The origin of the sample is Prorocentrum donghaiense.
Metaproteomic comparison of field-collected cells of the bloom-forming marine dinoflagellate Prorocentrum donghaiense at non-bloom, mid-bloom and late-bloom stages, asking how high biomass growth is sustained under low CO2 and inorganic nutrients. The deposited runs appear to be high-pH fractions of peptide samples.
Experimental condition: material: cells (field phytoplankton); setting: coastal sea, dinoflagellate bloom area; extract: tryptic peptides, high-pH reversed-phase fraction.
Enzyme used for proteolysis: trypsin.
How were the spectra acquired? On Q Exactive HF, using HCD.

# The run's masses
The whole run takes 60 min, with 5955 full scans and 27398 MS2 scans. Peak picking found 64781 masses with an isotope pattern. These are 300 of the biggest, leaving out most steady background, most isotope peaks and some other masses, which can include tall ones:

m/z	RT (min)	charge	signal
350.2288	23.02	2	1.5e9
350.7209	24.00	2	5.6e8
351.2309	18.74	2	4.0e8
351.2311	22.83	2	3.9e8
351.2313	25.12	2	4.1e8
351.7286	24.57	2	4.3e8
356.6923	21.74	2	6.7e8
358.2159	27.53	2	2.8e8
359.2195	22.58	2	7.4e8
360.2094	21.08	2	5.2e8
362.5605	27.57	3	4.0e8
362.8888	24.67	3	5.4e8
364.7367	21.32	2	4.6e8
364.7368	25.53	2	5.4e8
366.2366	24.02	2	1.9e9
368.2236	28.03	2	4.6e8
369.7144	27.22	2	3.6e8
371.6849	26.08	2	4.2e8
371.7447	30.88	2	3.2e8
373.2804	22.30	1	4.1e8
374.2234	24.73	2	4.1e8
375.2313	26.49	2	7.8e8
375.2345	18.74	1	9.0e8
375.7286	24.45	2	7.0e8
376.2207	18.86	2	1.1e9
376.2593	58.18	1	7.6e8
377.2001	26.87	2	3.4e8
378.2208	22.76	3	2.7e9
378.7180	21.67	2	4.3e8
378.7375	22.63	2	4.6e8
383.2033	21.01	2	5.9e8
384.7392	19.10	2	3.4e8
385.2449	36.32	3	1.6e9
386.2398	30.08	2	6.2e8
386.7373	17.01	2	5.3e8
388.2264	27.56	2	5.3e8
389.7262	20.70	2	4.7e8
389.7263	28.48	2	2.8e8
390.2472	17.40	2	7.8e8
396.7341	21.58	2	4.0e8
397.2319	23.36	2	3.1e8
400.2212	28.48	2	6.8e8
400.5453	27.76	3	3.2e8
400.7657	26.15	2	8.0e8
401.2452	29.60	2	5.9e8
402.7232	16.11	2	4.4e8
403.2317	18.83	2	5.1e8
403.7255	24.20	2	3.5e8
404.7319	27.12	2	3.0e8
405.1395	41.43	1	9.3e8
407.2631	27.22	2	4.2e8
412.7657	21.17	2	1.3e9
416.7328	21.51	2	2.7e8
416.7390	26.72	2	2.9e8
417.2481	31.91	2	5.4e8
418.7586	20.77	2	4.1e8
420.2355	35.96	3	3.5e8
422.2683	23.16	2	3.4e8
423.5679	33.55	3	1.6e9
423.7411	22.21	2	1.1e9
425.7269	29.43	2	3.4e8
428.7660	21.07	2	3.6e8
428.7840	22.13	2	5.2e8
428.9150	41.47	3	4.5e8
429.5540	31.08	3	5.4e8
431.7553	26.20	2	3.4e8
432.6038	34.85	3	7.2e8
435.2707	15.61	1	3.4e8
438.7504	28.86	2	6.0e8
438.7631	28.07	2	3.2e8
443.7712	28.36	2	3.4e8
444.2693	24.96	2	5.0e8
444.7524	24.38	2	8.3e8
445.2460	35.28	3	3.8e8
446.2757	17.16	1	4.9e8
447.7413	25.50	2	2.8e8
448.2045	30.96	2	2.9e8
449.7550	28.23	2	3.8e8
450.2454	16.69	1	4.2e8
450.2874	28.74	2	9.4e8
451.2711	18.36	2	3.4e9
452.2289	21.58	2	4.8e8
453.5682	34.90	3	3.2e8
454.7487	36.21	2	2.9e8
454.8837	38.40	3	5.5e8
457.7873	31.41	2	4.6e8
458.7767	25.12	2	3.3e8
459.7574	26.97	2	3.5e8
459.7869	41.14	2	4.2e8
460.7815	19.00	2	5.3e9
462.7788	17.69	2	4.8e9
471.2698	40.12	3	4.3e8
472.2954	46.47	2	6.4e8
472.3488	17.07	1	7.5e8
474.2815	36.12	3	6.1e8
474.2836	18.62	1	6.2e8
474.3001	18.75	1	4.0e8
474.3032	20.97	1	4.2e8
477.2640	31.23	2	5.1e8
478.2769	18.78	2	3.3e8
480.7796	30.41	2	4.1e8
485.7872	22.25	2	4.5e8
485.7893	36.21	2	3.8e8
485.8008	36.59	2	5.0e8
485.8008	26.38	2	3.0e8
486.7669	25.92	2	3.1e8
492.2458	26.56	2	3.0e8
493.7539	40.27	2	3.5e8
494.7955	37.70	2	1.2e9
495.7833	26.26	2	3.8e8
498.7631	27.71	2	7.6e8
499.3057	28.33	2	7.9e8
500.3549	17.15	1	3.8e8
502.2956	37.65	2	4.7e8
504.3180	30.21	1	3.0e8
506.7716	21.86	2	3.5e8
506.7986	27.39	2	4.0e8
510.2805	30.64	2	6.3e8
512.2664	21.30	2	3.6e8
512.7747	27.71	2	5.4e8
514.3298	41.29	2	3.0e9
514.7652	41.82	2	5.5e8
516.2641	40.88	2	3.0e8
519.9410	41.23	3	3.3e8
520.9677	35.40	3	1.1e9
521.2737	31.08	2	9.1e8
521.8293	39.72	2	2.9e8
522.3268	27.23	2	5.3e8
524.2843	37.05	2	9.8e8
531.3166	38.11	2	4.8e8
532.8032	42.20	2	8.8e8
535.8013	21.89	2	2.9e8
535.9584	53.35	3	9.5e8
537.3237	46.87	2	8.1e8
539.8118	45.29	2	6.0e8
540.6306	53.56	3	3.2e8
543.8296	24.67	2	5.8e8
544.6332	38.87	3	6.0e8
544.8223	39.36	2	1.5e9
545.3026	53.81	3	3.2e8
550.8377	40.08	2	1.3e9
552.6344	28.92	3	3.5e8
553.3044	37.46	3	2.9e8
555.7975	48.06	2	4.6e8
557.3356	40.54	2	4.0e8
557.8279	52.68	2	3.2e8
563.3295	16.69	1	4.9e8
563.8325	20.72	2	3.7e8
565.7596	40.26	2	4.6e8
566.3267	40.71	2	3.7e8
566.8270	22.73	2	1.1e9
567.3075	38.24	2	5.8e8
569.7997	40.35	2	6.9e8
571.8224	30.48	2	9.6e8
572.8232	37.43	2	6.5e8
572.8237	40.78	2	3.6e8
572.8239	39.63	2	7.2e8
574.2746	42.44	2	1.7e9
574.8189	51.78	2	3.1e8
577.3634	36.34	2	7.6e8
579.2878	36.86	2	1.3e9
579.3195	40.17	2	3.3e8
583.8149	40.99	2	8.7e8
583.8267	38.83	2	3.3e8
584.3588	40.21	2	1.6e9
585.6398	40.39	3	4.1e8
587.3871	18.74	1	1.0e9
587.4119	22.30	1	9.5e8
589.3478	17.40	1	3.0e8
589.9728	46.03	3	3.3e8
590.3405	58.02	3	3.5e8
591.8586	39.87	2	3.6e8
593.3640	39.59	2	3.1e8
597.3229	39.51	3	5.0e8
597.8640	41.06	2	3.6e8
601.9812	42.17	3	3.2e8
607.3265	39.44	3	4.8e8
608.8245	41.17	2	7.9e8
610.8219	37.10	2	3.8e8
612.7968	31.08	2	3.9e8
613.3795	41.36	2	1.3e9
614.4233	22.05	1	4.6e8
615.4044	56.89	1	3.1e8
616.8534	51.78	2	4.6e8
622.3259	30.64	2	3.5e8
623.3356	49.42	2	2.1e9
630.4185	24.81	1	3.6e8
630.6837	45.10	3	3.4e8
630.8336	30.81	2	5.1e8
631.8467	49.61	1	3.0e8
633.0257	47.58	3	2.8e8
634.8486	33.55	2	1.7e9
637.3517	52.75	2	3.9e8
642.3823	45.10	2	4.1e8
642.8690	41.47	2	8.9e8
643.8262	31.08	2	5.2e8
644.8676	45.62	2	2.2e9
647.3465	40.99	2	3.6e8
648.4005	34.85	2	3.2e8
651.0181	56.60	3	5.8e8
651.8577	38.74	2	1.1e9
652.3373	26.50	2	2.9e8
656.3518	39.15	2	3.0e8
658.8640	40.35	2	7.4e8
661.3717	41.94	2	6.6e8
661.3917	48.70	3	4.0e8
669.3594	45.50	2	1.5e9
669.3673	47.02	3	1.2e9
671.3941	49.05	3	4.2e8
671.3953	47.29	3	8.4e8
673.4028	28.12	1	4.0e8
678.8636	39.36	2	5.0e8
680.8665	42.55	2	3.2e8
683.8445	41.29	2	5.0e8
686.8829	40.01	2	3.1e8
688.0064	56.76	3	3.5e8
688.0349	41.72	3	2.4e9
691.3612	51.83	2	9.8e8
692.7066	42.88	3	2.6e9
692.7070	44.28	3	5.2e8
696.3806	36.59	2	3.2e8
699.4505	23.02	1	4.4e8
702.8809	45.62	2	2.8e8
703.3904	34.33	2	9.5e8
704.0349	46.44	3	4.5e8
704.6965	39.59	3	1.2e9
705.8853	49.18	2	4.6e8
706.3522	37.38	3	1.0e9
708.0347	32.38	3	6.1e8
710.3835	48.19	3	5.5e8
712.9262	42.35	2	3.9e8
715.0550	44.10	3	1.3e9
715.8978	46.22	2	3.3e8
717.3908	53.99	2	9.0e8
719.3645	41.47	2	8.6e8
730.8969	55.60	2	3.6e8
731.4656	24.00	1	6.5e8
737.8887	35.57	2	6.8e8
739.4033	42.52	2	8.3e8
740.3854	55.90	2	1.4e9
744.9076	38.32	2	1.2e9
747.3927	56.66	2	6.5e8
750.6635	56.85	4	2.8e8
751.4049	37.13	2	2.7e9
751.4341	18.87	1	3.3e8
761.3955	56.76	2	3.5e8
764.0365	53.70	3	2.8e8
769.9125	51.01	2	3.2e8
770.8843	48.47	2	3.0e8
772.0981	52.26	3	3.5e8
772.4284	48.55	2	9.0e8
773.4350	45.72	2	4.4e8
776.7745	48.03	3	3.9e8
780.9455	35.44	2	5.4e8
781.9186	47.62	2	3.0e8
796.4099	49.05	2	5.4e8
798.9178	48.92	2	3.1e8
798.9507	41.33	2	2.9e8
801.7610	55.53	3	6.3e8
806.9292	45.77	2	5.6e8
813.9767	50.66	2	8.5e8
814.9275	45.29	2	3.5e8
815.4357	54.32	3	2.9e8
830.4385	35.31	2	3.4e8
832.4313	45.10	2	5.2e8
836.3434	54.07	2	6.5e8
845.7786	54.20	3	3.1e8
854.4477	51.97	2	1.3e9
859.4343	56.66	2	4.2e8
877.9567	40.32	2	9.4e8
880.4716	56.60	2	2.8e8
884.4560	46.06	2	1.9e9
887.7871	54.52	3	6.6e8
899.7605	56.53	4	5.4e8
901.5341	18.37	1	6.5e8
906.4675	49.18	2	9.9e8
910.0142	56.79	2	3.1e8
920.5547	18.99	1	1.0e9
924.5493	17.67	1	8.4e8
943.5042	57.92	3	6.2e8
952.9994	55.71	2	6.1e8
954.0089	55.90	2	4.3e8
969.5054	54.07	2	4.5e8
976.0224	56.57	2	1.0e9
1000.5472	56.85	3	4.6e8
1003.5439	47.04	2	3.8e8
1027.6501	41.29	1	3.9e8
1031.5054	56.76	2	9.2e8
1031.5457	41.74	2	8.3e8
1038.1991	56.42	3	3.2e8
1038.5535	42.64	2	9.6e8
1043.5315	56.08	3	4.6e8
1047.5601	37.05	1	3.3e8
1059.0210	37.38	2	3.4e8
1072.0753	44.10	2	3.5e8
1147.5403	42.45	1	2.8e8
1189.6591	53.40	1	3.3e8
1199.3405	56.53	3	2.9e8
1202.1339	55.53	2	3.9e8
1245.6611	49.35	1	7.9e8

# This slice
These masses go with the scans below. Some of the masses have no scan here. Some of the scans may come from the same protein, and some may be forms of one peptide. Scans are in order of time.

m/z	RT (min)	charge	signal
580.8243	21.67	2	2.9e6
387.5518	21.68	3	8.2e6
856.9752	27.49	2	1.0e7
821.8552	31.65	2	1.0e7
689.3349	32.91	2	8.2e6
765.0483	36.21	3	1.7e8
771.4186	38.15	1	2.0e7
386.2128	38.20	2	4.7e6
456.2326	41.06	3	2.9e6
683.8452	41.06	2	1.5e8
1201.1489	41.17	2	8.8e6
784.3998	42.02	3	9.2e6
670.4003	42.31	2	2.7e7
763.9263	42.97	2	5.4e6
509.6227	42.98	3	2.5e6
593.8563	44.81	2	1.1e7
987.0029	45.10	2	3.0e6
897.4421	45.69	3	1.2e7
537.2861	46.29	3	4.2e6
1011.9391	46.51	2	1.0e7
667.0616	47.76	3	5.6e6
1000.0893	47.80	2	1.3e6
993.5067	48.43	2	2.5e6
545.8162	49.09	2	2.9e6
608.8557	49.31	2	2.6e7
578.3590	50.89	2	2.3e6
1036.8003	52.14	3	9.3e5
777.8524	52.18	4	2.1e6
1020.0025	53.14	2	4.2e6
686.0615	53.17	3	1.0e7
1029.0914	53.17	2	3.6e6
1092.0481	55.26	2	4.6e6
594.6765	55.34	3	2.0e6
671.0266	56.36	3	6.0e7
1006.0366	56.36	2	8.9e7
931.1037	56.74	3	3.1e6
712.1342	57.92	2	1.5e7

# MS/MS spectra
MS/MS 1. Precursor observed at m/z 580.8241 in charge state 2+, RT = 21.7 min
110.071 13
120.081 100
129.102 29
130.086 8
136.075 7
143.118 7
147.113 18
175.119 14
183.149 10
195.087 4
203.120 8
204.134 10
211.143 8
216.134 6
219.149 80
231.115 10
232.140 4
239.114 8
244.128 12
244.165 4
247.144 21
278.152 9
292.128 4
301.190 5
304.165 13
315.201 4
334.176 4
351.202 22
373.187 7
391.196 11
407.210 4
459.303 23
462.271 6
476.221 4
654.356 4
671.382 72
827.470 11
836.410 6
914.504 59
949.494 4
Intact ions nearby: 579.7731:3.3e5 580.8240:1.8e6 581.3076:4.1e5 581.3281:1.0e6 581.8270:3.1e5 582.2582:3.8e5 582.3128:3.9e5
Interpreted peaks:
y1 175.119
y2 232.140
y4 459.303
y6 671.382
y8 827.470
y9 914.504
b2 247.144
b3 334.176
b4 391.196
y6-NH3 654.356
b4-H2O 373.187
b8-NH3^2 407.210
a2 219.149
int DK-CO 216.134
int DK 244.128
Imm-F 120.081
Peptide candidates:
1) FVSGVPDKVGR (firm)
Protein: Uncharacterized protein (PCOR1329_LOCUS7615, A0ABN9Q075, Prorocentrum cordatum)

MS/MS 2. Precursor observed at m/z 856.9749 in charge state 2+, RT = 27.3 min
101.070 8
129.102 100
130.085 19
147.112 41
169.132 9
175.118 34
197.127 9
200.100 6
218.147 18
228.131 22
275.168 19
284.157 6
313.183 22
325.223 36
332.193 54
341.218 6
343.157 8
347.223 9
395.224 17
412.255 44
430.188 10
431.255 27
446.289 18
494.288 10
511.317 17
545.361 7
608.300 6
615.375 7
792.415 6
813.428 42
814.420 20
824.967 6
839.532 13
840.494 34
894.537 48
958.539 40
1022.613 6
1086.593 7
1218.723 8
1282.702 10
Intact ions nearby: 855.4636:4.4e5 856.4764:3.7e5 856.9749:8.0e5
Interpreted peaks:
y1 147.112
y2 218.147
y3 275.168
y4 332.193
y5 431.255
y7 615.375
b3 228.131
b4 343.157
y1-H2O 129.102
y1-NH3 130.085
a2 101.070
Peptide candidates:
1) GAVDNPVKPM[+15.9949]AAIVGGAK with an M+2 precursor (fair)
Protein: Phosphoglycerate kinase (PCOR1329_LOCUS10514, A0ABN9QEV2, Prorocentrum cordatum), if the peptide is right

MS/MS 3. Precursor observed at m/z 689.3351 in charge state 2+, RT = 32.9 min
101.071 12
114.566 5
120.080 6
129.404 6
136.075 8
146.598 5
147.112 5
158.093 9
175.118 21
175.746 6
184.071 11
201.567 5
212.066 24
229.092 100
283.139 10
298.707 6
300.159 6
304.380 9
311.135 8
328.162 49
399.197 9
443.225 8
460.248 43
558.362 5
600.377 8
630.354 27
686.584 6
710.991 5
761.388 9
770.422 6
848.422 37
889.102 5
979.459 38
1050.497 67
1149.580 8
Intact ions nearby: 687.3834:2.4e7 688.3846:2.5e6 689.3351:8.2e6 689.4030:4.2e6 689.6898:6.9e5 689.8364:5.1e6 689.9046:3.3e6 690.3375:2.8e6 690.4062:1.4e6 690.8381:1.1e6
Interpreted peaks:
y1 175.118
y4 460.248
y6 630.354
y7 761.388
y8 848.422
y9 979.459
y10 1050.497
y11 1149.580
b2 229.092
b3 328.162
b4 399.197
y1-NH3 158.093
y4-NH3 443.225
b2-NH3 212.066
b3-NH3 311.135
Peptide candidates:
1) NNVAMSMGLPTSR (firm)
Protein: Uncharacterized protein (PCOR1329_LOCUS71152, A0ABN9WXW4, Prorocentrum cordatum)

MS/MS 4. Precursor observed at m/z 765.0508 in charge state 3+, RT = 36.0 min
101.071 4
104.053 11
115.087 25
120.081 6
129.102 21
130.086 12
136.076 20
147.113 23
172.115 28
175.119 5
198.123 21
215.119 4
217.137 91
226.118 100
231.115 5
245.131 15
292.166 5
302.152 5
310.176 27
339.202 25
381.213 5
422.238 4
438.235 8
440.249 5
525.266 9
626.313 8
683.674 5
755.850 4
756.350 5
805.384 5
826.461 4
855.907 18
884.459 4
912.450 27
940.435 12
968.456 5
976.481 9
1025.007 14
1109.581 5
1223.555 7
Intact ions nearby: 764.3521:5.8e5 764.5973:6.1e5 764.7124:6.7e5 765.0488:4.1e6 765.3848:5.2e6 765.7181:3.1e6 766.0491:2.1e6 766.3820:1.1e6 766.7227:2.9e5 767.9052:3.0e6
Interpreted peaks:
y1 147.113
y2 310.176
y3 381.213
y4 438.235
y5 525.266
y6 626.313
y9 940.435
y12 1223.555
b2 245.131
y1-H2O 129.102
y1-NH3 130.086
y2-H2O 292.166
a2 217.137
Imm-M 104.053
Imm-Y 136.076
Peptide candidates:
1) MIP[+15.9949]ELTVIRPADANETSGAYK with an M+1 precursor (fair)
2) M[+15.9949]IPELTVIRPADANETSGAYK with an M+1 precursor (speculative)
3) MIPELTVIRP[+15.9949]ADANETSGAYK with an M+1 precursor (speculative)
Same sequence; the site is what is uncertain.
Protein: transketolase (PCOR1329_LOCUS19840, A0ABN9RHA0, Prorocentrum cordatum)

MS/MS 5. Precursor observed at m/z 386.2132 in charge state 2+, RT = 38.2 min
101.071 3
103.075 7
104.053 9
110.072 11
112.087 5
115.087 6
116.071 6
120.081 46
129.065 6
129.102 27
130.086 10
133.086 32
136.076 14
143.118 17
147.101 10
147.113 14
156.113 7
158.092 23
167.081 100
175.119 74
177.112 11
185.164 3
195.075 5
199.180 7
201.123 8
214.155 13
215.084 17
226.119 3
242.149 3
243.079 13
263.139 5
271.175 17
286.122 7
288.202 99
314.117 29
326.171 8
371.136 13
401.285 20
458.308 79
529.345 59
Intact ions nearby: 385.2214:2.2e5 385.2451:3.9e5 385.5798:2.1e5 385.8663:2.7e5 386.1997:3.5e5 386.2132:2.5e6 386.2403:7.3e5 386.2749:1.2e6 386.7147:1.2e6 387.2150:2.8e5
Interpreted peaks:
y1 175.119
y2 288.202
y3 401.285
y4 458.308
y5 529.345
b2 243.079
b3 314.117
b4 371.136
y1-NH3 158.092
y2-NH3 271.175
a2 215.084
a3 286.122
int AG 129.065
int AGI 242.149
Imm-Q 101.071
Imm-M 104.053
Imm-R-NH3 112.087
Peptide candidates:
1) [-17.0265]-QMAGILR (firm)
Protein: Mitochondrial-processing peptidase subunit beta (PCOR1329_LOCUS14155, A0ABN9T019, Prorocentrum cordatum)

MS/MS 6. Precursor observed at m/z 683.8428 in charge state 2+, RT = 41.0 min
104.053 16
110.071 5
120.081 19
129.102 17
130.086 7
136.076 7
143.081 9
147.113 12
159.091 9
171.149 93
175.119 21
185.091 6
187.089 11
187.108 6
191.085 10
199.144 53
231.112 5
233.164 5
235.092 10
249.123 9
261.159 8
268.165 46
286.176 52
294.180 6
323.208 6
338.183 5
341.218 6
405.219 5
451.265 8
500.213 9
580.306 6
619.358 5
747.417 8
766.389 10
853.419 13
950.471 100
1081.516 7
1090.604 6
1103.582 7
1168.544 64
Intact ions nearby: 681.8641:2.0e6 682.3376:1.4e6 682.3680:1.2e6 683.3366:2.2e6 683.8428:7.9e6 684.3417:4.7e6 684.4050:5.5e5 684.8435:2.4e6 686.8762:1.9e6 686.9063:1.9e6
Interpreted peaks:
y1 175.119
y2 338.183
y3 451.265
y4 580.306
y5 766.389
y6 853.419
y7 950.471
y8 1081.516
y9 1168.544
b2 199.144
b3 286.176
b3-H2O 268.165
a2 171.149
int PS 185.091
int VS 187.108
int PSWE 500.213
Imm-M 104.053
Imm-Y 136.076
Imm-W 159.091
Peptide candidates:
1) VVSMPSWELYR (firm)
Protein: transketolase (PCOR1329_LOCUS19840, A0ABN9RHA0, Prorocentrum cordatum)

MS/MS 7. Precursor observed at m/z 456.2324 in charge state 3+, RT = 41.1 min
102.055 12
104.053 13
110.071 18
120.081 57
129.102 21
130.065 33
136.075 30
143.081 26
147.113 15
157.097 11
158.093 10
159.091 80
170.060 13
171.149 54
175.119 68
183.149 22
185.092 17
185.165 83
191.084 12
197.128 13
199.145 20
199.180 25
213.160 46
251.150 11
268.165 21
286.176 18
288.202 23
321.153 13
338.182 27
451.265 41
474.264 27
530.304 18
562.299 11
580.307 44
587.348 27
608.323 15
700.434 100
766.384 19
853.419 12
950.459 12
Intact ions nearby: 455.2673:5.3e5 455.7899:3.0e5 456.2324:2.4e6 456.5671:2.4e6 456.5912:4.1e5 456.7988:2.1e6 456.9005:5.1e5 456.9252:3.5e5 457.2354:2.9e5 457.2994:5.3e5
Same neutral mass as scan 6, at another charge and at about the same time. The peaks in common include scan 6's b2, b3, y1, y2, y3, y4, y5 and y6.
Interpreted peaks:
y1 175.119
y2 338.182
y3 451.265
y4 580.307
y5 766.384
y6 853.419
b2 199.145
b3 286.176
y1-NH3 158.093
y2-NH3 321.153
y4-H2O 562.299
b3-H2O 268.165
a2 171.149
int PS-CO 157.097
int PS 185.092
Imm-E 102.055
Imm-M 104.053
Imm-Y 136.075
Imm-W 159.091
Peptide candidates:
1) VVSMPSWELYR (firm)
Protein: transketolase (PCOR1329_LOCUS19840, A0ABN9RHA0, Prorocentrum cordatum)

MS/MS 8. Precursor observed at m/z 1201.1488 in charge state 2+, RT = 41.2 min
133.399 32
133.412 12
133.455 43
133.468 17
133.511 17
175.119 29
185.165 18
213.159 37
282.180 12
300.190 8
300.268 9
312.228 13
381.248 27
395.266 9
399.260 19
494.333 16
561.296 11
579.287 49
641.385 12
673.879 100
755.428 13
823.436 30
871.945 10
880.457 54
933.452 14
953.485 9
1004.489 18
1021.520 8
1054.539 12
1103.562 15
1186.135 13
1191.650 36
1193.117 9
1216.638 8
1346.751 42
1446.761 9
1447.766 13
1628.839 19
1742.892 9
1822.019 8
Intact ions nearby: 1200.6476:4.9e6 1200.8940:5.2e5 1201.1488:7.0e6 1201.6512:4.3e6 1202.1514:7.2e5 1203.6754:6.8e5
Interpreted peaks:
y1 175.119
y5 579.287
y9 1021.520
y12 1346.751
y12^2 673.879
y15^2 823.436
y16^2 880.457
b2 213.159
b3 312.228
b4 399.260
b6 641.385
b7 755.428
b10 1054.539
b17 1822.019
y8-NH3 933.452
y9-NH3 1004.489
y10-NH3 1103.562
y11-NH3 1216.638
y15-NH3 1628.839
y16-NH3 1742.892
y16-NH3^2 871.945
b4-H2O 381.248
b5-H2O 494.333
a2 185.165
parent-H2O^2 1191.650
int IVS-H2O 282.180
int IVS 300.190
Peptide candidates:
1) VIVSIENPSDIIVASQRPYGSR with an M+1 precursor (good)
Protein: 40S ribosomal protein SA (PCOR1329_LOCUS70268, A0ABN9WW93, Prorocentrum cordatum)

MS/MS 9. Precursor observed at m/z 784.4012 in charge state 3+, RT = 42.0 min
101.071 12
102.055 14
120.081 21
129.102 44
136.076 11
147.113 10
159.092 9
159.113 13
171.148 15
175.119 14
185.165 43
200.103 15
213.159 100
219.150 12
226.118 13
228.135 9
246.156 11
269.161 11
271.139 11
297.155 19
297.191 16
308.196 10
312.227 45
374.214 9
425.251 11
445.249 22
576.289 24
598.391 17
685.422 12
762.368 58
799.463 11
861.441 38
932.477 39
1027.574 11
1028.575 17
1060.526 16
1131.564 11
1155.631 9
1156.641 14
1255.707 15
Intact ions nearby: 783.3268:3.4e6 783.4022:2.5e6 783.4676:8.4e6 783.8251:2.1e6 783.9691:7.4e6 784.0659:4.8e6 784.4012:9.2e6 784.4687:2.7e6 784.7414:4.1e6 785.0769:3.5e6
Interpreted peaks:
y1 175.119
y2 246.156
y3 374.214
y4 445.249
y5 576.289
y6 762.368
y7 861.441
y8 932.477
y9 1060.526
y10 1131.564
b3 226.118
b4 297.155
b5 425.251
a2 101.071
a4 269.161
int AAQ 271.139
int PAK 297.191
int PPI 308.196
Imm-E 102.055
Imm-W 159.092
Peptide candidates:
1) AGPAKPPISAEEAAQAVWMAQAR with an M+1 precursor (firm)
Protein: CSD domain-containing protein (PCOR1329_LOCUS52157, A0ABN9UWB6, Prorocentrum cordatum)

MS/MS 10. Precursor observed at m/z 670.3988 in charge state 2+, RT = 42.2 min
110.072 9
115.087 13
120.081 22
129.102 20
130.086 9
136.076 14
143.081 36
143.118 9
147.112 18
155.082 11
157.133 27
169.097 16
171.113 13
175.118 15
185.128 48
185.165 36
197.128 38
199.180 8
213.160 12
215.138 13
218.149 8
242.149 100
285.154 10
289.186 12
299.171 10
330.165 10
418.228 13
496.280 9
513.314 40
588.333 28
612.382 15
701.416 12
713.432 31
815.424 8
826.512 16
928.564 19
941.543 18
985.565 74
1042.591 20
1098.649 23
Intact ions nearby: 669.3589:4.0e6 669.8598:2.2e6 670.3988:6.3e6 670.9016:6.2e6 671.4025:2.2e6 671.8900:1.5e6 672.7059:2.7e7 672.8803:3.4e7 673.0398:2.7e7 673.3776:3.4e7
Interpreted peaks:
y1 147.112
y2 218.149
y3 289.186
y4 418.228
y6 588.333
y7 701.416
y11 985.565
y12 1098.649
b2 143.081
b3 242.149
y1-H2O 129.102
y1-NH3 130.086
a2 115.087
int AV-CO 143.118
int AV 171.113
int VI-CO 185.165
int VI 213.160
int IGGG 285.154
Peptide candidates:
1) AAVIGGGLLGLEAAK (firm)
Protein: Pyridine nucleotide-disulfide oxidoreductase domain-containing protein 1 (PCOR1329_LOCUS66732, A0ABN9WJ34, Prorocentrum cordatum)

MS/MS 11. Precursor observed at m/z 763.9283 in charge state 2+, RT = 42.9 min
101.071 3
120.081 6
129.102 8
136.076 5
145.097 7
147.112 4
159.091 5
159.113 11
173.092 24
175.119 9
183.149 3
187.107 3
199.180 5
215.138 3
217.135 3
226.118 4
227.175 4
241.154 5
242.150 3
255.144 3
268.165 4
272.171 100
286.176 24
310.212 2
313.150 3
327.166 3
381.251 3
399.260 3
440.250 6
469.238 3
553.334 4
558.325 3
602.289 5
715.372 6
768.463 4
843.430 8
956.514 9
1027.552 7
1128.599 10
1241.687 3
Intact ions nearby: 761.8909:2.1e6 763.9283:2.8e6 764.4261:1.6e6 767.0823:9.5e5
Interpreted peaks:
y1 175.119
y2 272.171
y5 602.289
y6 715.372
y7 843.430
y8 956.514
y9 1027.552
y10 1128.599
y11 1241.687
b2 173.092
b3 286.176
b4 399.260
y2-NH3 255.144
b3-H2O 268.165
b4-H2O 381.251
b6-H2O 553.334
a2 145.097
int LL-CO 199.180
int LT 215.138
int LL 227.175
int LQ 242.150
Imm-Q 101.071
Peptide candidates:
1) TALLTALQLTNDPR (firm)
Protein: Uncharacterized protein (PCOR1329_LOCUS51790, A0ABN9UYI0, Prorocentrum cordatum)

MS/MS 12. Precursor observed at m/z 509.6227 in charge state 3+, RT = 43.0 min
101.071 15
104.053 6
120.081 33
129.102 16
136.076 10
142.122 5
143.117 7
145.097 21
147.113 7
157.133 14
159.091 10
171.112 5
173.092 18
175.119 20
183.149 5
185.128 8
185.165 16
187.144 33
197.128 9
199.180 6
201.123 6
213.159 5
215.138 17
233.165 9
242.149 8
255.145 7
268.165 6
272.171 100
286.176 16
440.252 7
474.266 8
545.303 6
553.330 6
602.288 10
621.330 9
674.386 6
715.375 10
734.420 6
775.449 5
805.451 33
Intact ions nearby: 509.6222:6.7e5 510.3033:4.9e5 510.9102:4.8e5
The same neutral mass as scan 11, at another charge and at about the same time. The peaks in common include scan 11's b2, b3, y1, y2, y5 and y6.
Interpreted peaks:
y1 175.119
y2 272.171
y5 602.288
y6 715.375
b2 173.092
b3 286.176
y2-NH3 255.145
b3-H2O 268.165
b6-H2O 553.330
a2 145.097
Imm-Q 101.071
Peptide candidates:
1) TALLTALQLTNDPR (good)
Protein: Uncharacterized protein (PCOR1329_LOCUS51790, A0ABN9UYI0, Prorocentrum cordatum)

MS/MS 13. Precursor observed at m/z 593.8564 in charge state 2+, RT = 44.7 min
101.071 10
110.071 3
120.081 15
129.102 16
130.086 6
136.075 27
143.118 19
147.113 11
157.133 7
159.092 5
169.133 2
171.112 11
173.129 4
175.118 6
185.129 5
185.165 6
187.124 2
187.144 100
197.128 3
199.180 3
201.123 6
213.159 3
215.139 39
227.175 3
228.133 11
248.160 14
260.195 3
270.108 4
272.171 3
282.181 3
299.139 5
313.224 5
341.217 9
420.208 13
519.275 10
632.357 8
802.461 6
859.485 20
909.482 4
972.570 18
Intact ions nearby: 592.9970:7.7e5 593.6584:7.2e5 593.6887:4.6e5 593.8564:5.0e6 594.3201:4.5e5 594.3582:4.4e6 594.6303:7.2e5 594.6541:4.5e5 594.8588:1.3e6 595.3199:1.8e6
Interpreted peaks:
y1 147.113
y2 248.160
y4 420.208
y5 519.275
y6 632.357
y8 802.461
y9 859.485
y10 972.570
b2 215.139
y1-H2O 129.102
y1-NH3 130.086
b2-H2O 197.128
a2 187.144
int LG-CO 143.118
int LG 171.112
int LV-CO 185.165
int LL-CO 199.180
int LV 213.159
int LL 227.175
int LGG 228.133
int LLGG 341.217
Peptide candidates:
1) TLLGGLLVGDTK (firm)
Protein: Pyridine nucleotide-disulfide oxidoreductase domain-containing protein 1 (PCOR1329_LOCUS66732, A0ABN9WJ34, Prorocentrum cordatum)

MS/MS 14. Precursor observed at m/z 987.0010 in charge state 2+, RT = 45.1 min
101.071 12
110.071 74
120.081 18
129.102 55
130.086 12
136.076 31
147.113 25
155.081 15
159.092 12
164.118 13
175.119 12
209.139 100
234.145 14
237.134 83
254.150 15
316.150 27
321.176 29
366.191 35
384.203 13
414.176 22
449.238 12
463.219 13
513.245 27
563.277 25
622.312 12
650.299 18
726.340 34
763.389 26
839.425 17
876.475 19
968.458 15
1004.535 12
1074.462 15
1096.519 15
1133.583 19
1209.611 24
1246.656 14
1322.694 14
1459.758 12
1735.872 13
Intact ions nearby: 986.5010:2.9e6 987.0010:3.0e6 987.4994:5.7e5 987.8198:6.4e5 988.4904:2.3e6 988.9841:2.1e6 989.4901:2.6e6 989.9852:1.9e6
Interpreted peaks:
y1 147.113
y2 234.145
y3 321.176
y4 449.238
y5 563.277
y6 726.340
y7 839.425
y9 1096.519
y10 1209.611
y11 1322.694
y12 1459.758
y14 1735.872
b2 237.134
b3 384.203
b4 513.245
b5 650.299
b6 763.389
b7 876.475
b8 1004.535
b9 1133.583
b10 1246.656
y1-H2O 129.102
y1-NH3 130.086
b3-H2O 366.191
a2 209.139
a5 622.312
int FEH 414.176
Imm-Q 101.071
Imm-H 110.071
Imm-F 120.081
Imm-Y 136.076
Peptide candidates:
1) HVFEHLLQEIYNQSSK with an M+1 precursor (firm)
Protein: Uncharacterized protein (PCOR1329_LOCUS70202, A0ABN9WSI0, Prorocentrum cordatum)

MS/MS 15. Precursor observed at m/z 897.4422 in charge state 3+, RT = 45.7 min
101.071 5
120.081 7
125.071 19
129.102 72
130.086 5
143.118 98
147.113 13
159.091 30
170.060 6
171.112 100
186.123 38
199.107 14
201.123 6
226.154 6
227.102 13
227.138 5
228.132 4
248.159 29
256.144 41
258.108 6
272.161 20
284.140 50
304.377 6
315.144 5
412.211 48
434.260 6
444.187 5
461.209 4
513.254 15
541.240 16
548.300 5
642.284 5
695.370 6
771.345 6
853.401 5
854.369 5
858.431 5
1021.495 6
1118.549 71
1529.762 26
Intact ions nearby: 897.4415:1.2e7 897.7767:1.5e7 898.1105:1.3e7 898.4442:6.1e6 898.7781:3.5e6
Interpreted peaks:
y1 147.113
y2 248.159
y4 434.260
y5 548.300
y6 695.370
y7 858.431
y8 1021.495
y9 1118.549
y13 1529.762
b2 171.112
b3 272.161
y1-H2O 129.102
y1-NH3 130.086
a2 143.118
int GK 186.123
int TP 199.107
int VT 201.123
int KP 226.154
int PE 227.102
int PW-CO 256.144
int QE 258.108
int PW 284.140
int WQ 315.144
int WQE 444.187
int PWQE 541.240
Imm-Q 101.071
Imm-F 120.081
Imm-W 159.091
Peptide candidates:
1) AVTPWQEFTTPEGKPYYFNSVTK (firm)
Protein: Uncharacterized protein (PCOR1329_LOCUS76835, A0ABN9XHR1, Prorocentrum cordatum)

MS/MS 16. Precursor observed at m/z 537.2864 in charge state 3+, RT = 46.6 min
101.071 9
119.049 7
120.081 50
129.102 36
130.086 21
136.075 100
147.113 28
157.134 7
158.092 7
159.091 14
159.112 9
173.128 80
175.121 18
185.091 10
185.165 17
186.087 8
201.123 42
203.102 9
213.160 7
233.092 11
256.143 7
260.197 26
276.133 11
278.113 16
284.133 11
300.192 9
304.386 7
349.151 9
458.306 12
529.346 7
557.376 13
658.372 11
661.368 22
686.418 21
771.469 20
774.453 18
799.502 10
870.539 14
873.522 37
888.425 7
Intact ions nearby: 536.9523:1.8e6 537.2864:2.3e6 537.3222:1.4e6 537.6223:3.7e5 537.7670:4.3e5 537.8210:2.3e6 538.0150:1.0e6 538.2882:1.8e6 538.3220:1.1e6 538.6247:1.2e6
Interpreted peaks:
y1 147.113
y2 260.197
b2 278.113
b3 349.151
y1-H2O 129.102
y1-NH3 130.086
Imm-F 120.081
Imm-Y 136.075
Imm-W 159.091
Peptide candidates:
1) YNALPWKDFVDIK with an M+1 precursor (tentative)
Protein: Uncharacterized protein (PCOR1329_LOCUS22611, A0ABN9RPU2, Prorocentrum cordatum), if the peptide is right

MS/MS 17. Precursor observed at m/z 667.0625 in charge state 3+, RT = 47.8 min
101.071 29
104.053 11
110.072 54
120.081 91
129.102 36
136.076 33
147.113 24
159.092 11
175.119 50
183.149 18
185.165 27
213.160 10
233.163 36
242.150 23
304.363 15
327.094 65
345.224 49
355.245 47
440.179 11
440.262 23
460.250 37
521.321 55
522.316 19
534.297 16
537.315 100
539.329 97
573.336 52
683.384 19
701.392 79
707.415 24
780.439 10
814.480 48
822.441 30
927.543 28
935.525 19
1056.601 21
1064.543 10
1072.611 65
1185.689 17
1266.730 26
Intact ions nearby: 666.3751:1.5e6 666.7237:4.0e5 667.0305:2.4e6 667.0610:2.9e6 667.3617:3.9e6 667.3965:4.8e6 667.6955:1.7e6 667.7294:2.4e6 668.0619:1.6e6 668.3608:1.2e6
Interpreted peaks:
y1 175.119
y3 345.224
y4 460.250
y5 573.336
y6 701.392
y7 814.480
y9 1056.601
y11 1266.730
b3 355.245
b5 539.329
b10 1072.611
b11 1185.689
y6-H2O 683.384
b2-NH3^2 120.081
b5-H2O 521.321
int LQ 242.150
Imm-Q 101.071
Peptide candidates:
1) RVVPSPPPLEILQIDAVR (firm)
Protein: Aspartate/glutamate/uridylate kinase domain-containing protein (PCOR1329_LOCUS1348, A0ABN9PAV3, Prorocentrum cordatum)

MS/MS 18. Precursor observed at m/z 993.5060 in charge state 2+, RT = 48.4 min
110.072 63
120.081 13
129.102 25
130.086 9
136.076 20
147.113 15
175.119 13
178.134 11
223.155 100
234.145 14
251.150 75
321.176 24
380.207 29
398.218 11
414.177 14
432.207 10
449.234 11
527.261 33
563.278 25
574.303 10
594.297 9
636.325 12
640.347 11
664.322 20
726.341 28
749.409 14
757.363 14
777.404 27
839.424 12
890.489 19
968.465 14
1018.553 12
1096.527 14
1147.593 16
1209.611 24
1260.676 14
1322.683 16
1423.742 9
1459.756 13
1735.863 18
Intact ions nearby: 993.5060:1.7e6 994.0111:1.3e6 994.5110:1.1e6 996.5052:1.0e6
Interpreted peaks: nothing assigned
Peptide candidates: unknown

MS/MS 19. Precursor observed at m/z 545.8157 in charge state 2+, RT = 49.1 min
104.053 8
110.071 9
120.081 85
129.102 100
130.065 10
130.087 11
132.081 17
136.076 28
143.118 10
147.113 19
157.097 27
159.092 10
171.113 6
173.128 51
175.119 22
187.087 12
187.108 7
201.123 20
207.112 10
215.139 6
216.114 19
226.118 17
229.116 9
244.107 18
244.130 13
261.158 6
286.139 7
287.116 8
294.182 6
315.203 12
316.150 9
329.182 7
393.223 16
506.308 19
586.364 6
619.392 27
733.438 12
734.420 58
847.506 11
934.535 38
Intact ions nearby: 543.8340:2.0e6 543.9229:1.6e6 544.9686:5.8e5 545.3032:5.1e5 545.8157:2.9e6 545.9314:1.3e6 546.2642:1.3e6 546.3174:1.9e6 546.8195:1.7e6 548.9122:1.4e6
Interpreted peaks:
y1 175.119
y3 393.223
y4 506.308
y5 619.392
y6 734.420
y7 847.506
y8 934.535
b2 157.097
b3 244.130
b3-H2O 226.118
a2 129.102
int SI-CO 173.128
int VS 187.108
int SI 201.123
int ID 229.116
int LF 261.158
int SID 316.150
Imm-F 120.081
Peptide candidates:
1) GVSIDLLFAR (firm)
Protein: polynucleotide adenylyltransferase (PCOR1329_LOCUS76375, A0ABN9XJC3, Prorocentrum cordatum)

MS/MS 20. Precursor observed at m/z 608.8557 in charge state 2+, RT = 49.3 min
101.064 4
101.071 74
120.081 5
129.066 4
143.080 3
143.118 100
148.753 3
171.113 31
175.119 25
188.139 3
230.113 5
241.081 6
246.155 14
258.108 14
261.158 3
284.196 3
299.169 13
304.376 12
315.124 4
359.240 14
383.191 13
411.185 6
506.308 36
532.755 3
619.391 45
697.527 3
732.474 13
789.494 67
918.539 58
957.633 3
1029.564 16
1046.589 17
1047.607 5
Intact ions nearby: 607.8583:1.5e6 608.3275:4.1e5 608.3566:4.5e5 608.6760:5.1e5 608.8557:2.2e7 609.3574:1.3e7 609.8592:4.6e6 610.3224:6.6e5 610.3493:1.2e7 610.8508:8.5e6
Interpreted peaks:
y1 175.119
y2 246.155
y3 359.240
y4 506.308
y5 619.391
y6 732.474
y7 789.494
y8 918.539
y9 1046.589
b2 171.113
b3 299.169
y9-NH3 1029.564
b4-NH3 411.185
a2 143.118
int QE-CO 230.113
int QE 258.108
int LF 261.158
int GLL 284.196
Imm-Q 101.071
Imm-F 120.081
Peptide candidates:
1) GLQEGLLFLAR (firm)
Protein: RNA helicase (PCOR1329_LOCUS73970, A0ABN9X6U5, Prorocentrum cordatum)

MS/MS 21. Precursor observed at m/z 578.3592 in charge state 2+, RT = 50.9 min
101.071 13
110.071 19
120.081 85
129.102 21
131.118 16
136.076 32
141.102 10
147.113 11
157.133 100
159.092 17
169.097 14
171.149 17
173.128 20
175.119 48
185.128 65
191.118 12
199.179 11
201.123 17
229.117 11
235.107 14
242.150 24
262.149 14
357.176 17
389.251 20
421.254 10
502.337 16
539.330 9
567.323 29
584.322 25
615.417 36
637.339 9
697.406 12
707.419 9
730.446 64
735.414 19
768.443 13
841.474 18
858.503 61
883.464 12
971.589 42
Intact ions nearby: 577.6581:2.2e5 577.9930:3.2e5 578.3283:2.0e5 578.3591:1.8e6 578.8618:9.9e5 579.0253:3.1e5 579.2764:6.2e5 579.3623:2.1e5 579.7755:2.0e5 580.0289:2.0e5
Interpreted peaks:
y1 175.119
y3 389.251
y4 502.337
y5 615.417
y6 730.446
y7 858.503
y8 971.589
b2 185.128
y7-NH3 841.474
a2 157.133
int DL-CO 201.123
int DL 229.117
int IQ 242.150
int IQD 357.176
Imm-Q 101.071
Peptide candidates:
1) AIIQDLLTIR (firm)
Protein: Globin domain-containing protein (PCOR1329_LOCUS34781, A0ABN9T213, Prorocentrum cordatum)

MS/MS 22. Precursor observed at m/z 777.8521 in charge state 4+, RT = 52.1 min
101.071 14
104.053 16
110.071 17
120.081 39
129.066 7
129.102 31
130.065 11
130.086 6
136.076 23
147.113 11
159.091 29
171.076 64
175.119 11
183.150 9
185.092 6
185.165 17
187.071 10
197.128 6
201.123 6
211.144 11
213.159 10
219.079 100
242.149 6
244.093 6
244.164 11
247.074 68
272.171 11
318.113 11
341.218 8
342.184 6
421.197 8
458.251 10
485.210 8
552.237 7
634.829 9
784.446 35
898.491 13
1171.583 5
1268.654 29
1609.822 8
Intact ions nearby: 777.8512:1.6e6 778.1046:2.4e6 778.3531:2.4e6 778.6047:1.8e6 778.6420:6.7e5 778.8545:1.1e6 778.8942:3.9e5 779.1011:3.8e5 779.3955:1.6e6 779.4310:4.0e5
Interpreted peaks:
y1 175.119
y2 272.171
y3 458.251
y6 784.446
y7 898.491
y10 1268.654
y10^2 634.829
y13 1609.822
b2 247.074
b3 318.113
a2 219.079
int AG-CO 101.071
int AG 129.066
int PL-CO 183.150
int PS 185.092
int GE 187.071
int PL 211.144
int GEG 244.093
int PLM 342.184
int PWH 421.197
int PSWN 485.210
Imm-M 104.053
Imm-H 110.071
Imm-W 159.091
Peptide candidates:
1) DMAGGAGEGGEPWHM[+15.9949]PLMPSWNPTKWPR (fair)
2) DMAGGAGEGGEPWHMPLM[+15.9949]PSWNPTKWPR (speculative)
Same sequence; the site is what is uncertain.
Protein: Methyltransferase (PCOR1329_LOCUS43456, A0ABN9TYW1, Prorocentrum cordatum)

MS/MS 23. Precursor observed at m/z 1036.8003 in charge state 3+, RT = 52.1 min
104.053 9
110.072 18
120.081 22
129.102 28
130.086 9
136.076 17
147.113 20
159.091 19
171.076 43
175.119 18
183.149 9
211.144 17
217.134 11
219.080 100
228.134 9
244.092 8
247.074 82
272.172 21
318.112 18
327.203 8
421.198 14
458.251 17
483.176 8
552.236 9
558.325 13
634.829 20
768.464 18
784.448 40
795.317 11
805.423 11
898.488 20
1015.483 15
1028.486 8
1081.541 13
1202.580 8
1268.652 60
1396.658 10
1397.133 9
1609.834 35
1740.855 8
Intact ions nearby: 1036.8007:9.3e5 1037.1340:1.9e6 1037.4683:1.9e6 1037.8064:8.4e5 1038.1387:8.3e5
Interpreted peaks:
y1 175.119
y2 272.172
y3 458.251
y6 784.448
y7 898.488
y10 1268.652
y10^2 634.829
y13 1609.834
y13^2 805.423
b2 247.074
b3 318.112
a2 219.080
int PL-CO 183.149
int PL 211.144
int GEG 244.092
int PTK 327.203
int PWH 421.198
Imm-M 104.053
Imm-H 110.072
Imm-W 159.091
Peptide candidates:
1) DMAGGAGEGGEPWHM[+15.9949]PLMPSWNPTKWPR (fair)
2) DM[+15.9949]AGGAGEGGEPWHMPLMPSWNPTKWPR (speculative)
Same sequence; the site is what is uncertain.
Protein: Methyltransferase (PCOR1329_LOCUS43456, A0ABN9TYW1, Prorocentrum cordatum)

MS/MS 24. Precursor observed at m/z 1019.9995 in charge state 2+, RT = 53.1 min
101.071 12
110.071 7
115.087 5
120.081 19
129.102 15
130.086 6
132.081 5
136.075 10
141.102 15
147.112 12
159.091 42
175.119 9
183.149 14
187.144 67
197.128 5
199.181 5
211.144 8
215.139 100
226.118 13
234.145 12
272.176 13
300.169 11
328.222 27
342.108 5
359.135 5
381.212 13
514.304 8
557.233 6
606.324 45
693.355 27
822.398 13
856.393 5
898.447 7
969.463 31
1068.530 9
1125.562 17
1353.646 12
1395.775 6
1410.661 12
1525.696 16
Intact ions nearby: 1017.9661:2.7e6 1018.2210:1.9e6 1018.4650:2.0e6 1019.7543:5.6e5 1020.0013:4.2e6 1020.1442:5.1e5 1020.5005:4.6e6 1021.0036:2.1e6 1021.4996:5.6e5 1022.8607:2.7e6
Interpreted peaks:
y1 147.112
y2 234.145
y3 381.212
y5 606.324
y6 693.355
y7 822.398
y8 969.463
y9 1068.530
y10 1125.562
y12 1353.646
y13 1410.661
y14 1525.696
y15^2 856.393
b2 215.139
b3 328.222
b4 514.304
y1-H2O 129.102
y1-NH3 130.086
b2-H2O 197.128
a2 187.144
int PQ 226.118
int IW-CO 272.176
int IW 300.169
int WN[+0.9840]G 359.135
Imm-Q 101.071
Imm-F 120.081
Imm-W 159.091
Peptide candidates:
1) TIIWN[+0.9840]GPMGVFESPQFSK (good)
Protein: Phosphoglycerate kinase (PCOR1329_LOCUS10514, A0ABN9QEV2, Prorocentrum cordatum)

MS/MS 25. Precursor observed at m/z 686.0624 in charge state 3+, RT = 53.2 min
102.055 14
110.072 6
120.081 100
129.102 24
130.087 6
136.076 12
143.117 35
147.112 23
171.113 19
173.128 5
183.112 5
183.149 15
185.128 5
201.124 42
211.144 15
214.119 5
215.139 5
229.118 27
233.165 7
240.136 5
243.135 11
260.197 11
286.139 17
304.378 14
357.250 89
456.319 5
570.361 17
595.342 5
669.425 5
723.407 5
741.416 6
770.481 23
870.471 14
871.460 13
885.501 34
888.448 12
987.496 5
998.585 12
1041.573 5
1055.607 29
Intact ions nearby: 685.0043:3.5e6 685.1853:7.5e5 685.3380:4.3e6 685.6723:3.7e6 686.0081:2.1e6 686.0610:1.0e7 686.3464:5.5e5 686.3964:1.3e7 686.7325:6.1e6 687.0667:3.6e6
Interpreted peaks:
y1 147.112
y2 260.197
y3 357.250
y4 456.319
y5 570.361
y6 669.425
y7 770.481
y8 885.501
y9 998.585
y10 1055.607
b6 741.416
y1-H2O 129.102
y1-NH3 130.087
b2-NH3 240.136
b2-H2O^2 120.081
b5-NH3 595.342
b6-H2O 723.407
b7-H2O 870.471
b7-NH3 871.460
b9-NH3 1041.573
int LG-CO 143.117
int LG 171.113
int TV-CO 173.128
int TV-H2O 183.112
int PL-CO 183.149
int TV 201.124
int PL 211.144
int VN 214.119
int EL-CO 215.139
int LD 229.118
int EL 243.135
int GLD 286.139
Imm-E 102.055
Peptide candidates:
1) QKELLEFLGLDTVNVPLK (firm)
Protein: Selenoprotein O (PCOR1329_LOCUS59854, A0ABN9VP00, Prorocentrum cordatum)

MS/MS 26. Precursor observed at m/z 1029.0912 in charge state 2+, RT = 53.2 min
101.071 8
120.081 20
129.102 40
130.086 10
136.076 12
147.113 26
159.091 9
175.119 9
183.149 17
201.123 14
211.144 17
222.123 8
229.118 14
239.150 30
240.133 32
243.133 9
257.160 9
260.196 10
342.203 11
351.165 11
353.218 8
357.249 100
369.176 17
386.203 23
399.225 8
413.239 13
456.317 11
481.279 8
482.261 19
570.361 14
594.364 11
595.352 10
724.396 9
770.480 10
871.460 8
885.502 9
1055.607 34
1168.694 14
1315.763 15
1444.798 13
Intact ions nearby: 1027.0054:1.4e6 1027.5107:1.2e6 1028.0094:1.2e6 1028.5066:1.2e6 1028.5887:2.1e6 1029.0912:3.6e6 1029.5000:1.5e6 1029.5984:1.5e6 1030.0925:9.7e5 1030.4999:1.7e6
Interpreted peaks:
y1 147.113
y2 260.196
y3 357.249
y4 456.317
y5 570.361
y7 770.480
y8 885.502
y10 1055.607
y11 1168.694
y12 1315.763
y13 1444.798
b2 257.160
b3 386.203
y1-H2O 129.102
y1-NH3 130.086
b2-H2O 239.150
b2-NH3 240.133
b3-NH3 369.176
b4-H2O 481.279
b4-NH3 482.261
b5-H2O 594.364
b7-NH3 871.460
a1 101.071
int PL-CO 183.149
int TV 201.123
int PL 211.144
int LD 229.118
int EL 243.133
int LGLD 399.225
Imm-F 120.081
Peptide candidates:
1) QKELLEFLGLDTVNVPLK with an M+1 precursor (firm)
Protein: Selenoprotein O (PCOR1329_LOCUS59854, A0ABN9VP00, Prorocentrum cordatum)

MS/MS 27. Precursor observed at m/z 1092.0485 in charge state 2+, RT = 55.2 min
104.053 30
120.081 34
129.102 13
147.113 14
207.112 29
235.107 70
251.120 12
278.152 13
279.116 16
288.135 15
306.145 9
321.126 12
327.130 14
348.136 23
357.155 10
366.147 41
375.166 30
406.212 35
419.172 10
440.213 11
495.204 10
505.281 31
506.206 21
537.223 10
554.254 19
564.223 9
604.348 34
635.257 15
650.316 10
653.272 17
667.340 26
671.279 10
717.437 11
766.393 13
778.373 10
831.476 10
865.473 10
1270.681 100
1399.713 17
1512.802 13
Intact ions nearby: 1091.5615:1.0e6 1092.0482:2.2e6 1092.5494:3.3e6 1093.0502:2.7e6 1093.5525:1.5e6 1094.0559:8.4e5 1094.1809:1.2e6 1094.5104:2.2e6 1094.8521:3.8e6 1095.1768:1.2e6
Interpreted peaks:
y1 147.113
y2 278.152
y4 406.212
y5 505.281
y6 604.348
y7 717.437
y8 831.476
y12 1270.681
y13 1399.713
y14 1512.802
b2 235.107
b3 366.147
b6 671.279
y1-H2O 129.102
b3-H2O 348.136
b4-H2O 495.204
b6-H2O 653.272
a2 207.112
int FM-CO 251.120
int FM 279.116
int FSA-H2O 288.135
int FSA 306.145
int PND 327.130
int PNDL 440.213
int PNDLN 554.254
int PNDLNI 667.340
Imm-M 104.053
Imm-F 120.081
Peptide candidates:
1) SFMFSALEPNDLNIVVGAMK (firm)
Protein: Cyclic nucleotide-binding domain-containing protein (PCOR1329_LOCUS41849, A0ABN9TSD6, Prorocentrum cordatum)

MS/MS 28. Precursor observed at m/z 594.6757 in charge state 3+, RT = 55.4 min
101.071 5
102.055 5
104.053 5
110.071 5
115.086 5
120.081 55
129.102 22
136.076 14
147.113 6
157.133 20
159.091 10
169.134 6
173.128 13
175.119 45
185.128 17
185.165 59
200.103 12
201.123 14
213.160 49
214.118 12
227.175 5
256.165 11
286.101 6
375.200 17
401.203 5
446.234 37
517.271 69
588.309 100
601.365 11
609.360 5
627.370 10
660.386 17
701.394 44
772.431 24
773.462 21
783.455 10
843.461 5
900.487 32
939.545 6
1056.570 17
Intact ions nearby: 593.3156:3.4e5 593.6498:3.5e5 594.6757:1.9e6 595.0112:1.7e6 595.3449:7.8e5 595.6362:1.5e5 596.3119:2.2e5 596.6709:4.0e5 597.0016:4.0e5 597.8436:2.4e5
Interpreted peaks: nothing assigned
Peptide candidates: none found

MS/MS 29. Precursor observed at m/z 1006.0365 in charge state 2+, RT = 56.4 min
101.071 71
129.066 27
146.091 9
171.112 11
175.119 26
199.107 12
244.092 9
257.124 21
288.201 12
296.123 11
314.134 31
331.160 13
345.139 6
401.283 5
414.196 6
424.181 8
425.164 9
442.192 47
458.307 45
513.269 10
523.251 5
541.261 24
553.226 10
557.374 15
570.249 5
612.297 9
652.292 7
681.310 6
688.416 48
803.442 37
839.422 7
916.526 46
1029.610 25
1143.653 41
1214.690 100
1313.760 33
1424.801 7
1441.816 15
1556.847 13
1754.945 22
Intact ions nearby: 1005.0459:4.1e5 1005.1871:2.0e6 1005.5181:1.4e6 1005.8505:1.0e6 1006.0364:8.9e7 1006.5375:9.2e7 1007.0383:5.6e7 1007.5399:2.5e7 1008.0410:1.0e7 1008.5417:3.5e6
Interpreted peaks:
y1 175.119
y2 288.201
y3 401.283
y4 458.307
y5 557.374
y6 688.416
y7 803.442
y8 916.526
y9 1029.610
y10 1143.653
y11 1214.690
y12 1313.760
y13 1441.816
y14 1556.847
y16 1754.945
b2 129.066
b3 257.124
b6 570.249
y13-NH3 1424.801
b6-NH3 553.226
a2 101.071
int VA 171.112
int PT 199.107
int DQ 244.092
int PTD-H2O 296.123
int PTD 314.134
int TDQ 345.139
int DQVA 414.196
int QPTD 442.192
int PTDQV 541.261
int PTDQVA 612.297
Peptide candidates:
1) GAQPTDQVANLLDMVGLIR (firm)
Protein: Uncharacterized protein (PCOR1329_LOCUS2833, A0ABN9PKG0, Prorocentrum cordatum)

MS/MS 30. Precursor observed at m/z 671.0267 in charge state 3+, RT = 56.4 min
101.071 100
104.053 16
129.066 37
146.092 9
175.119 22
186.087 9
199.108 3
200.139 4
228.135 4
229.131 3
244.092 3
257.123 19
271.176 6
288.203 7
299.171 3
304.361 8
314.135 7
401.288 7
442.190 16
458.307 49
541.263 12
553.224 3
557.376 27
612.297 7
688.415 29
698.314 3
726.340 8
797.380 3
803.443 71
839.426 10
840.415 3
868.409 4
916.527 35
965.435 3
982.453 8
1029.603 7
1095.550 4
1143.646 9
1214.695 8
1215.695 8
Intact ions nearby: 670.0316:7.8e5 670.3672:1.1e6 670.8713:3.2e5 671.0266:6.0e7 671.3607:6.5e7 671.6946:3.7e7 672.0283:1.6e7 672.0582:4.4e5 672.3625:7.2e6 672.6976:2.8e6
The same neutral mass as scan 29, at another charge and at about the same time. Recurring here: that scan's y4, y5, y6, y7, y8, y9, y10 and y11.
Interpreted peaks:
y1 175.119
y2 288.203
y3 401.288
y4 458.307
y5 557.376
y6 688.415
y7 803.443
y8 916.527
y9 1029.603
y10 1143.646
y11 1214.695
b2 129.066
b3 257.123
b7 698.314
b8 797.380
b9 868.409
b10 982.453
b11 1095.550
y2-NH3 271.176
b6-NH3 553.224
b10-NH3 965.435
a2 101.071
a3 229.131
a9 840.415
int AN 186.087
int PT 199.108
int QV-CO 200.139
int QV 228.135
int DQ 244.092
int QVA 299.171
int PTD 314.135
int QPTD 442.190
int PTDQV 541.263
int PTDQVA 612.297
Imm-M 104.053
y11 M+1 1215.695
Peptide candidates:
1) GAQPTDQVANLLDMVGLIR (firm)
Protein: Uncharacterized protein (PCOR1329_LOCUS2833, A0ABN9PKG0, Prorocentrum cordatum)

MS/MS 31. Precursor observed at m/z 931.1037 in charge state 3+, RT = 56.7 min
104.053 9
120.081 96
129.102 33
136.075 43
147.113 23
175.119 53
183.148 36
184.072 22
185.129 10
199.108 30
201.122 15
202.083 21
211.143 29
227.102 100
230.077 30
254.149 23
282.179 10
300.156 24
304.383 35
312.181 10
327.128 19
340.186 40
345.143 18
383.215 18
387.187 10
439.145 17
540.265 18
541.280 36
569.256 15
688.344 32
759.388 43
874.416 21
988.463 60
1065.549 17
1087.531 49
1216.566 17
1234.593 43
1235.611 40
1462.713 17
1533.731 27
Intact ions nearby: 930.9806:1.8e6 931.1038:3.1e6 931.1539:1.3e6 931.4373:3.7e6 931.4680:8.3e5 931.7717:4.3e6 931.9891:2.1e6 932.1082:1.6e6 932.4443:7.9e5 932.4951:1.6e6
Interpreted peaks:
y1 175.119
y2 312.181
y3 383.215
y5 541.280
y6 688.344
y7 759.388
y8 874.416
y9 988.463
y10 1087.531
y11 1234.593
y13 1462.713
y14 1533.731
b2 230.077
b3 327.128
b5 569.256
y11-H2O 1216.566
b4-NH3 439.145
a2 202.083
int LA 185.129
int PE-CO 199.108
int SL 201.122
int PE 227.102
int LAD 300.156
int PEL 340.186
int SLAD 387.187
int PELAE 540.265
Imm-M 104.053
Imm-F 120.081
Peptide candidates:
1) NDPELAESMASLADLFVNDAFGTAHR (firm)
Protein: Phosphoglycerate kinase (PCOR1329_LOCUS10514, A0ABN9QEV2, Prorocentrum cordatum)

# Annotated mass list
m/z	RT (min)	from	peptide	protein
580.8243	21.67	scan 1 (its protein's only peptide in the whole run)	FVSGVPDKVGR	Uncharacterized protein (A0ABN9Q075) (rests on one peptide)
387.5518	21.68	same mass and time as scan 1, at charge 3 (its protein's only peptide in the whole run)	FVSGVPDKVGR	Uncharacterized protein (A0ABN9Q075) (rests on one peptide)
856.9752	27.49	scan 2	GAVDNPVKPM[+15.9949]AAIVGGAK with an M+2 precursor (uncertain)	Phosphoglycerate kinase (A0ABN9QEV2), if the peptide is right
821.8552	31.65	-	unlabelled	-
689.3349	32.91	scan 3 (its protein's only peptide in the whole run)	NNVAMSMGLPTSR	Uncharacterized protein (A0ABN9WXW4) (rests on one peptide)
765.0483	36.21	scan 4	MIP[+15.9949]ELTVIRPADANETSGAYK with an M+1 precursor (site uncertain)	transketolase (A0ABN9RHA0)
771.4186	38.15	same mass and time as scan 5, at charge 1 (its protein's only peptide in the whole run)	[-17.0265]-QMAGILR	Mitochondrial-processing peptidase subunit beta (A0ABN9T019) (rests on one peptide)
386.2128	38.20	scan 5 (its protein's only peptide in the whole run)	[-17.0265]-QMAGILR	Mitochondrial-processing peptidase subunit beta (A0ABN9T019) (rests on one peptide)
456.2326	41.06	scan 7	VVSMPSWELYR	transketolase (A0ABN9RHA0)
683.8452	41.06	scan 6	VVSMPSWELYR	transketolase (A0ABN9RHA0)
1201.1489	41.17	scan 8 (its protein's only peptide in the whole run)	VIVSIENPSDIIVASQRPYGSR with an M+1 precursor	40S ribosomal protein SA (A0ABN9WW93) (rests on one peptide)
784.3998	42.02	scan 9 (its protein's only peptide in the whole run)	AGPAKPPISAEEAAQAVWMAQAR with an M+1 precursor	CSD domain-containing protein (A0ABN9UWB6) (rests on one peptide)
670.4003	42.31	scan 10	AAVIGGGLLGLEAAK	Pyridine nucleotide-disulfide oxidoreductase domain-containing protein 1 (A0ABN9WJ34)
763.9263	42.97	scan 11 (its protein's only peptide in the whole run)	TALLTALQLTNDPR	Uncharacterized protein (A0ABN9UYI0) (rests on one peptide)
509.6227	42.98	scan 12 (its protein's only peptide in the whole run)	TALLTALQLTNDPR	Uncharacterized protein (A0ABN9UYI0) (rests on one peptide)
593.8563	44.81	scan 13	TLLGGLLVGDTK	Pyridine nucleotide-disulfide oxidoreductase domain-containing protein 1 (A0ABN9WJ34)
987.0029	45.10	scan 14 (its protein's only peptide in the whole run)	HVFEHLLQEIYNQSSK with an M+1 precursor	Uncharacterized protein (A0ABN9WSI0) (rests on one peptide)
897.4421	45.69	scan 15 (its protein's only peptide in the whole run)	AVTPWQEFTTPEGKPYYFNSVTK	Uncharacterized protein (A0ABN9XHR1) (rests on one peptide)
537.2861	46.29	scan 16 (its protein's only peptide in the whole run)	YNALPWKDFVDIK with an M+1 precursor (uncertain)	Uncharacterized protein (A0ABN9RPU2), if the peptide is right (rests on one peptide)
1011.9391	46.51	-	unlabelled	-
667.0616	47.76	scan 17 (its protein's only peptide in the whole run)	RVVPSPPPLEILQIDAVR	Aspartate/glutamate/uridylate kinase domain-containing protein (A0ABN9PAV3) (rests on one peptide)
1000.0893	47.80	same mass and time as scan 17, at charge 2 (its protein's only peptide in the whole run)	RVVPSPPPLEILQIDAVR	Aspartate/glutamate/uridylate kinase domain-containing protein (A0ABN9PAV3) (rests on one peptide)
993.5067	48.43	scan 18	unlabelled	-
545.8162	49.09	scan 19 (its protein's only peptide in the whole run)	GVSIDLLFAR	polynucleotide adenylyltransferase (A0ABN9XJC3) (rests on one peptide)
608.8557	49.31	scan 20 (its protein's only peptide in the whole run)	GLQEGLLFLAR	RNA helicase (A0ABN9X6U5) (rests on one peptide)
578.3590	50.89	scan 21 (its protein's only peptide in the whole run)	AIIQDLLTIR	Globin domain-containing protein (A0ABN9T213) (rests on one peptide)
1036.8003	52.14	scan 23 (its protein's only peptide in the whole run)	DMAGGAGEGGEPWHM[+15.9949]PLMPSWNPTKWPR (site uncertain)	Methyltransferase (A0ABN9TYW1) (rests on one peptide)
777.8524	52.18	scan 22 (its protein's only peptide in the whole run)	DMAGGAGEGGEPWHM[+15.9949]PLMPSWNPTKWPR (site uncertain)	Methyltransferase (A0ABN9TYW1) (rests on one peptide)
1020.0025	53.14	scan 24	TIIWN[+0.9840]GPMGVFESPQFSK	Phosphoglycerate kinase (A0ABN9QEV2)
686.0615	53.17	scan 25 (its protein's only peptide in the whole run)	QKELLEFLGLDTVNVPLK	Selenoprotein O (A0ABN9VP00) (rests on one peptide)
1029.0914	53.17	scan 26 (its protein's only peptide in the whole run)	QKELLEFLGLDTVNVPLK with an M+1 precursor	Selenoprotein O (A0ABN9VP00) (rests on one peptide)
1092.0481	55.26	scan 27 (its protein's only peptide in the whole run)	SFMFSALEPNDLNIVVGAMK	Cyclic nucleotide-binding domain-containing protein (A0ABN9TSD6) (rests on one peptide)
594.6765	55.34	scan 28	unlabelled	-
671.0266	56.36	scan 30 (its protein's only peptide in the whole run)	GAQPTDQVANLLDMVGLIR	Uncharacterized protein (A0ABN9PKG0) (rests on one peptide)
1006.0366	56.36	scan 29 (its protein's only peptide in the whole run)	GAQPTDQVANLLDMVGLIR	Uncharacterized protein (A0ABN9PKG0) (rests on one peptide)
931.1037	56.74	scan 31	NDPELAESMASLADLFVNDAFGTAHR	Phosphoglycerate kinase (A0ABN9QEV2)
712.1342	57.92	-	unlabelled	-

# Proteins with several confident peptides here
- Scans 4, 6 and 7: 2 peptides of transketolase (PCOR1329_LOCUS19840, A0ABN9RHA0, Prorocentrum cordatum). These scans cover residues 456-476 and 549-559 of its 1507 residues.
- Scans 10 and 13: 2 peptides of Pyridine nucleotide-disulfide oxidoreductase domain-containing protein 1 (PCOR1329_LOCUS66732, A0ABN9WJ34, Prorocentrum cordatum). These scans cover residues 173-187 and 409-420 of its 1550 residues.
- Scans 24 and 31: 2 peptides of Phosphoglycerate kinase (PCOR1329_LOCUS10514, A0ABN9QEV2, Prorocentrum cordatum). These scans cover residues 156-173 and 393-418 of its 2367 residues. Scan 2 may belong here too.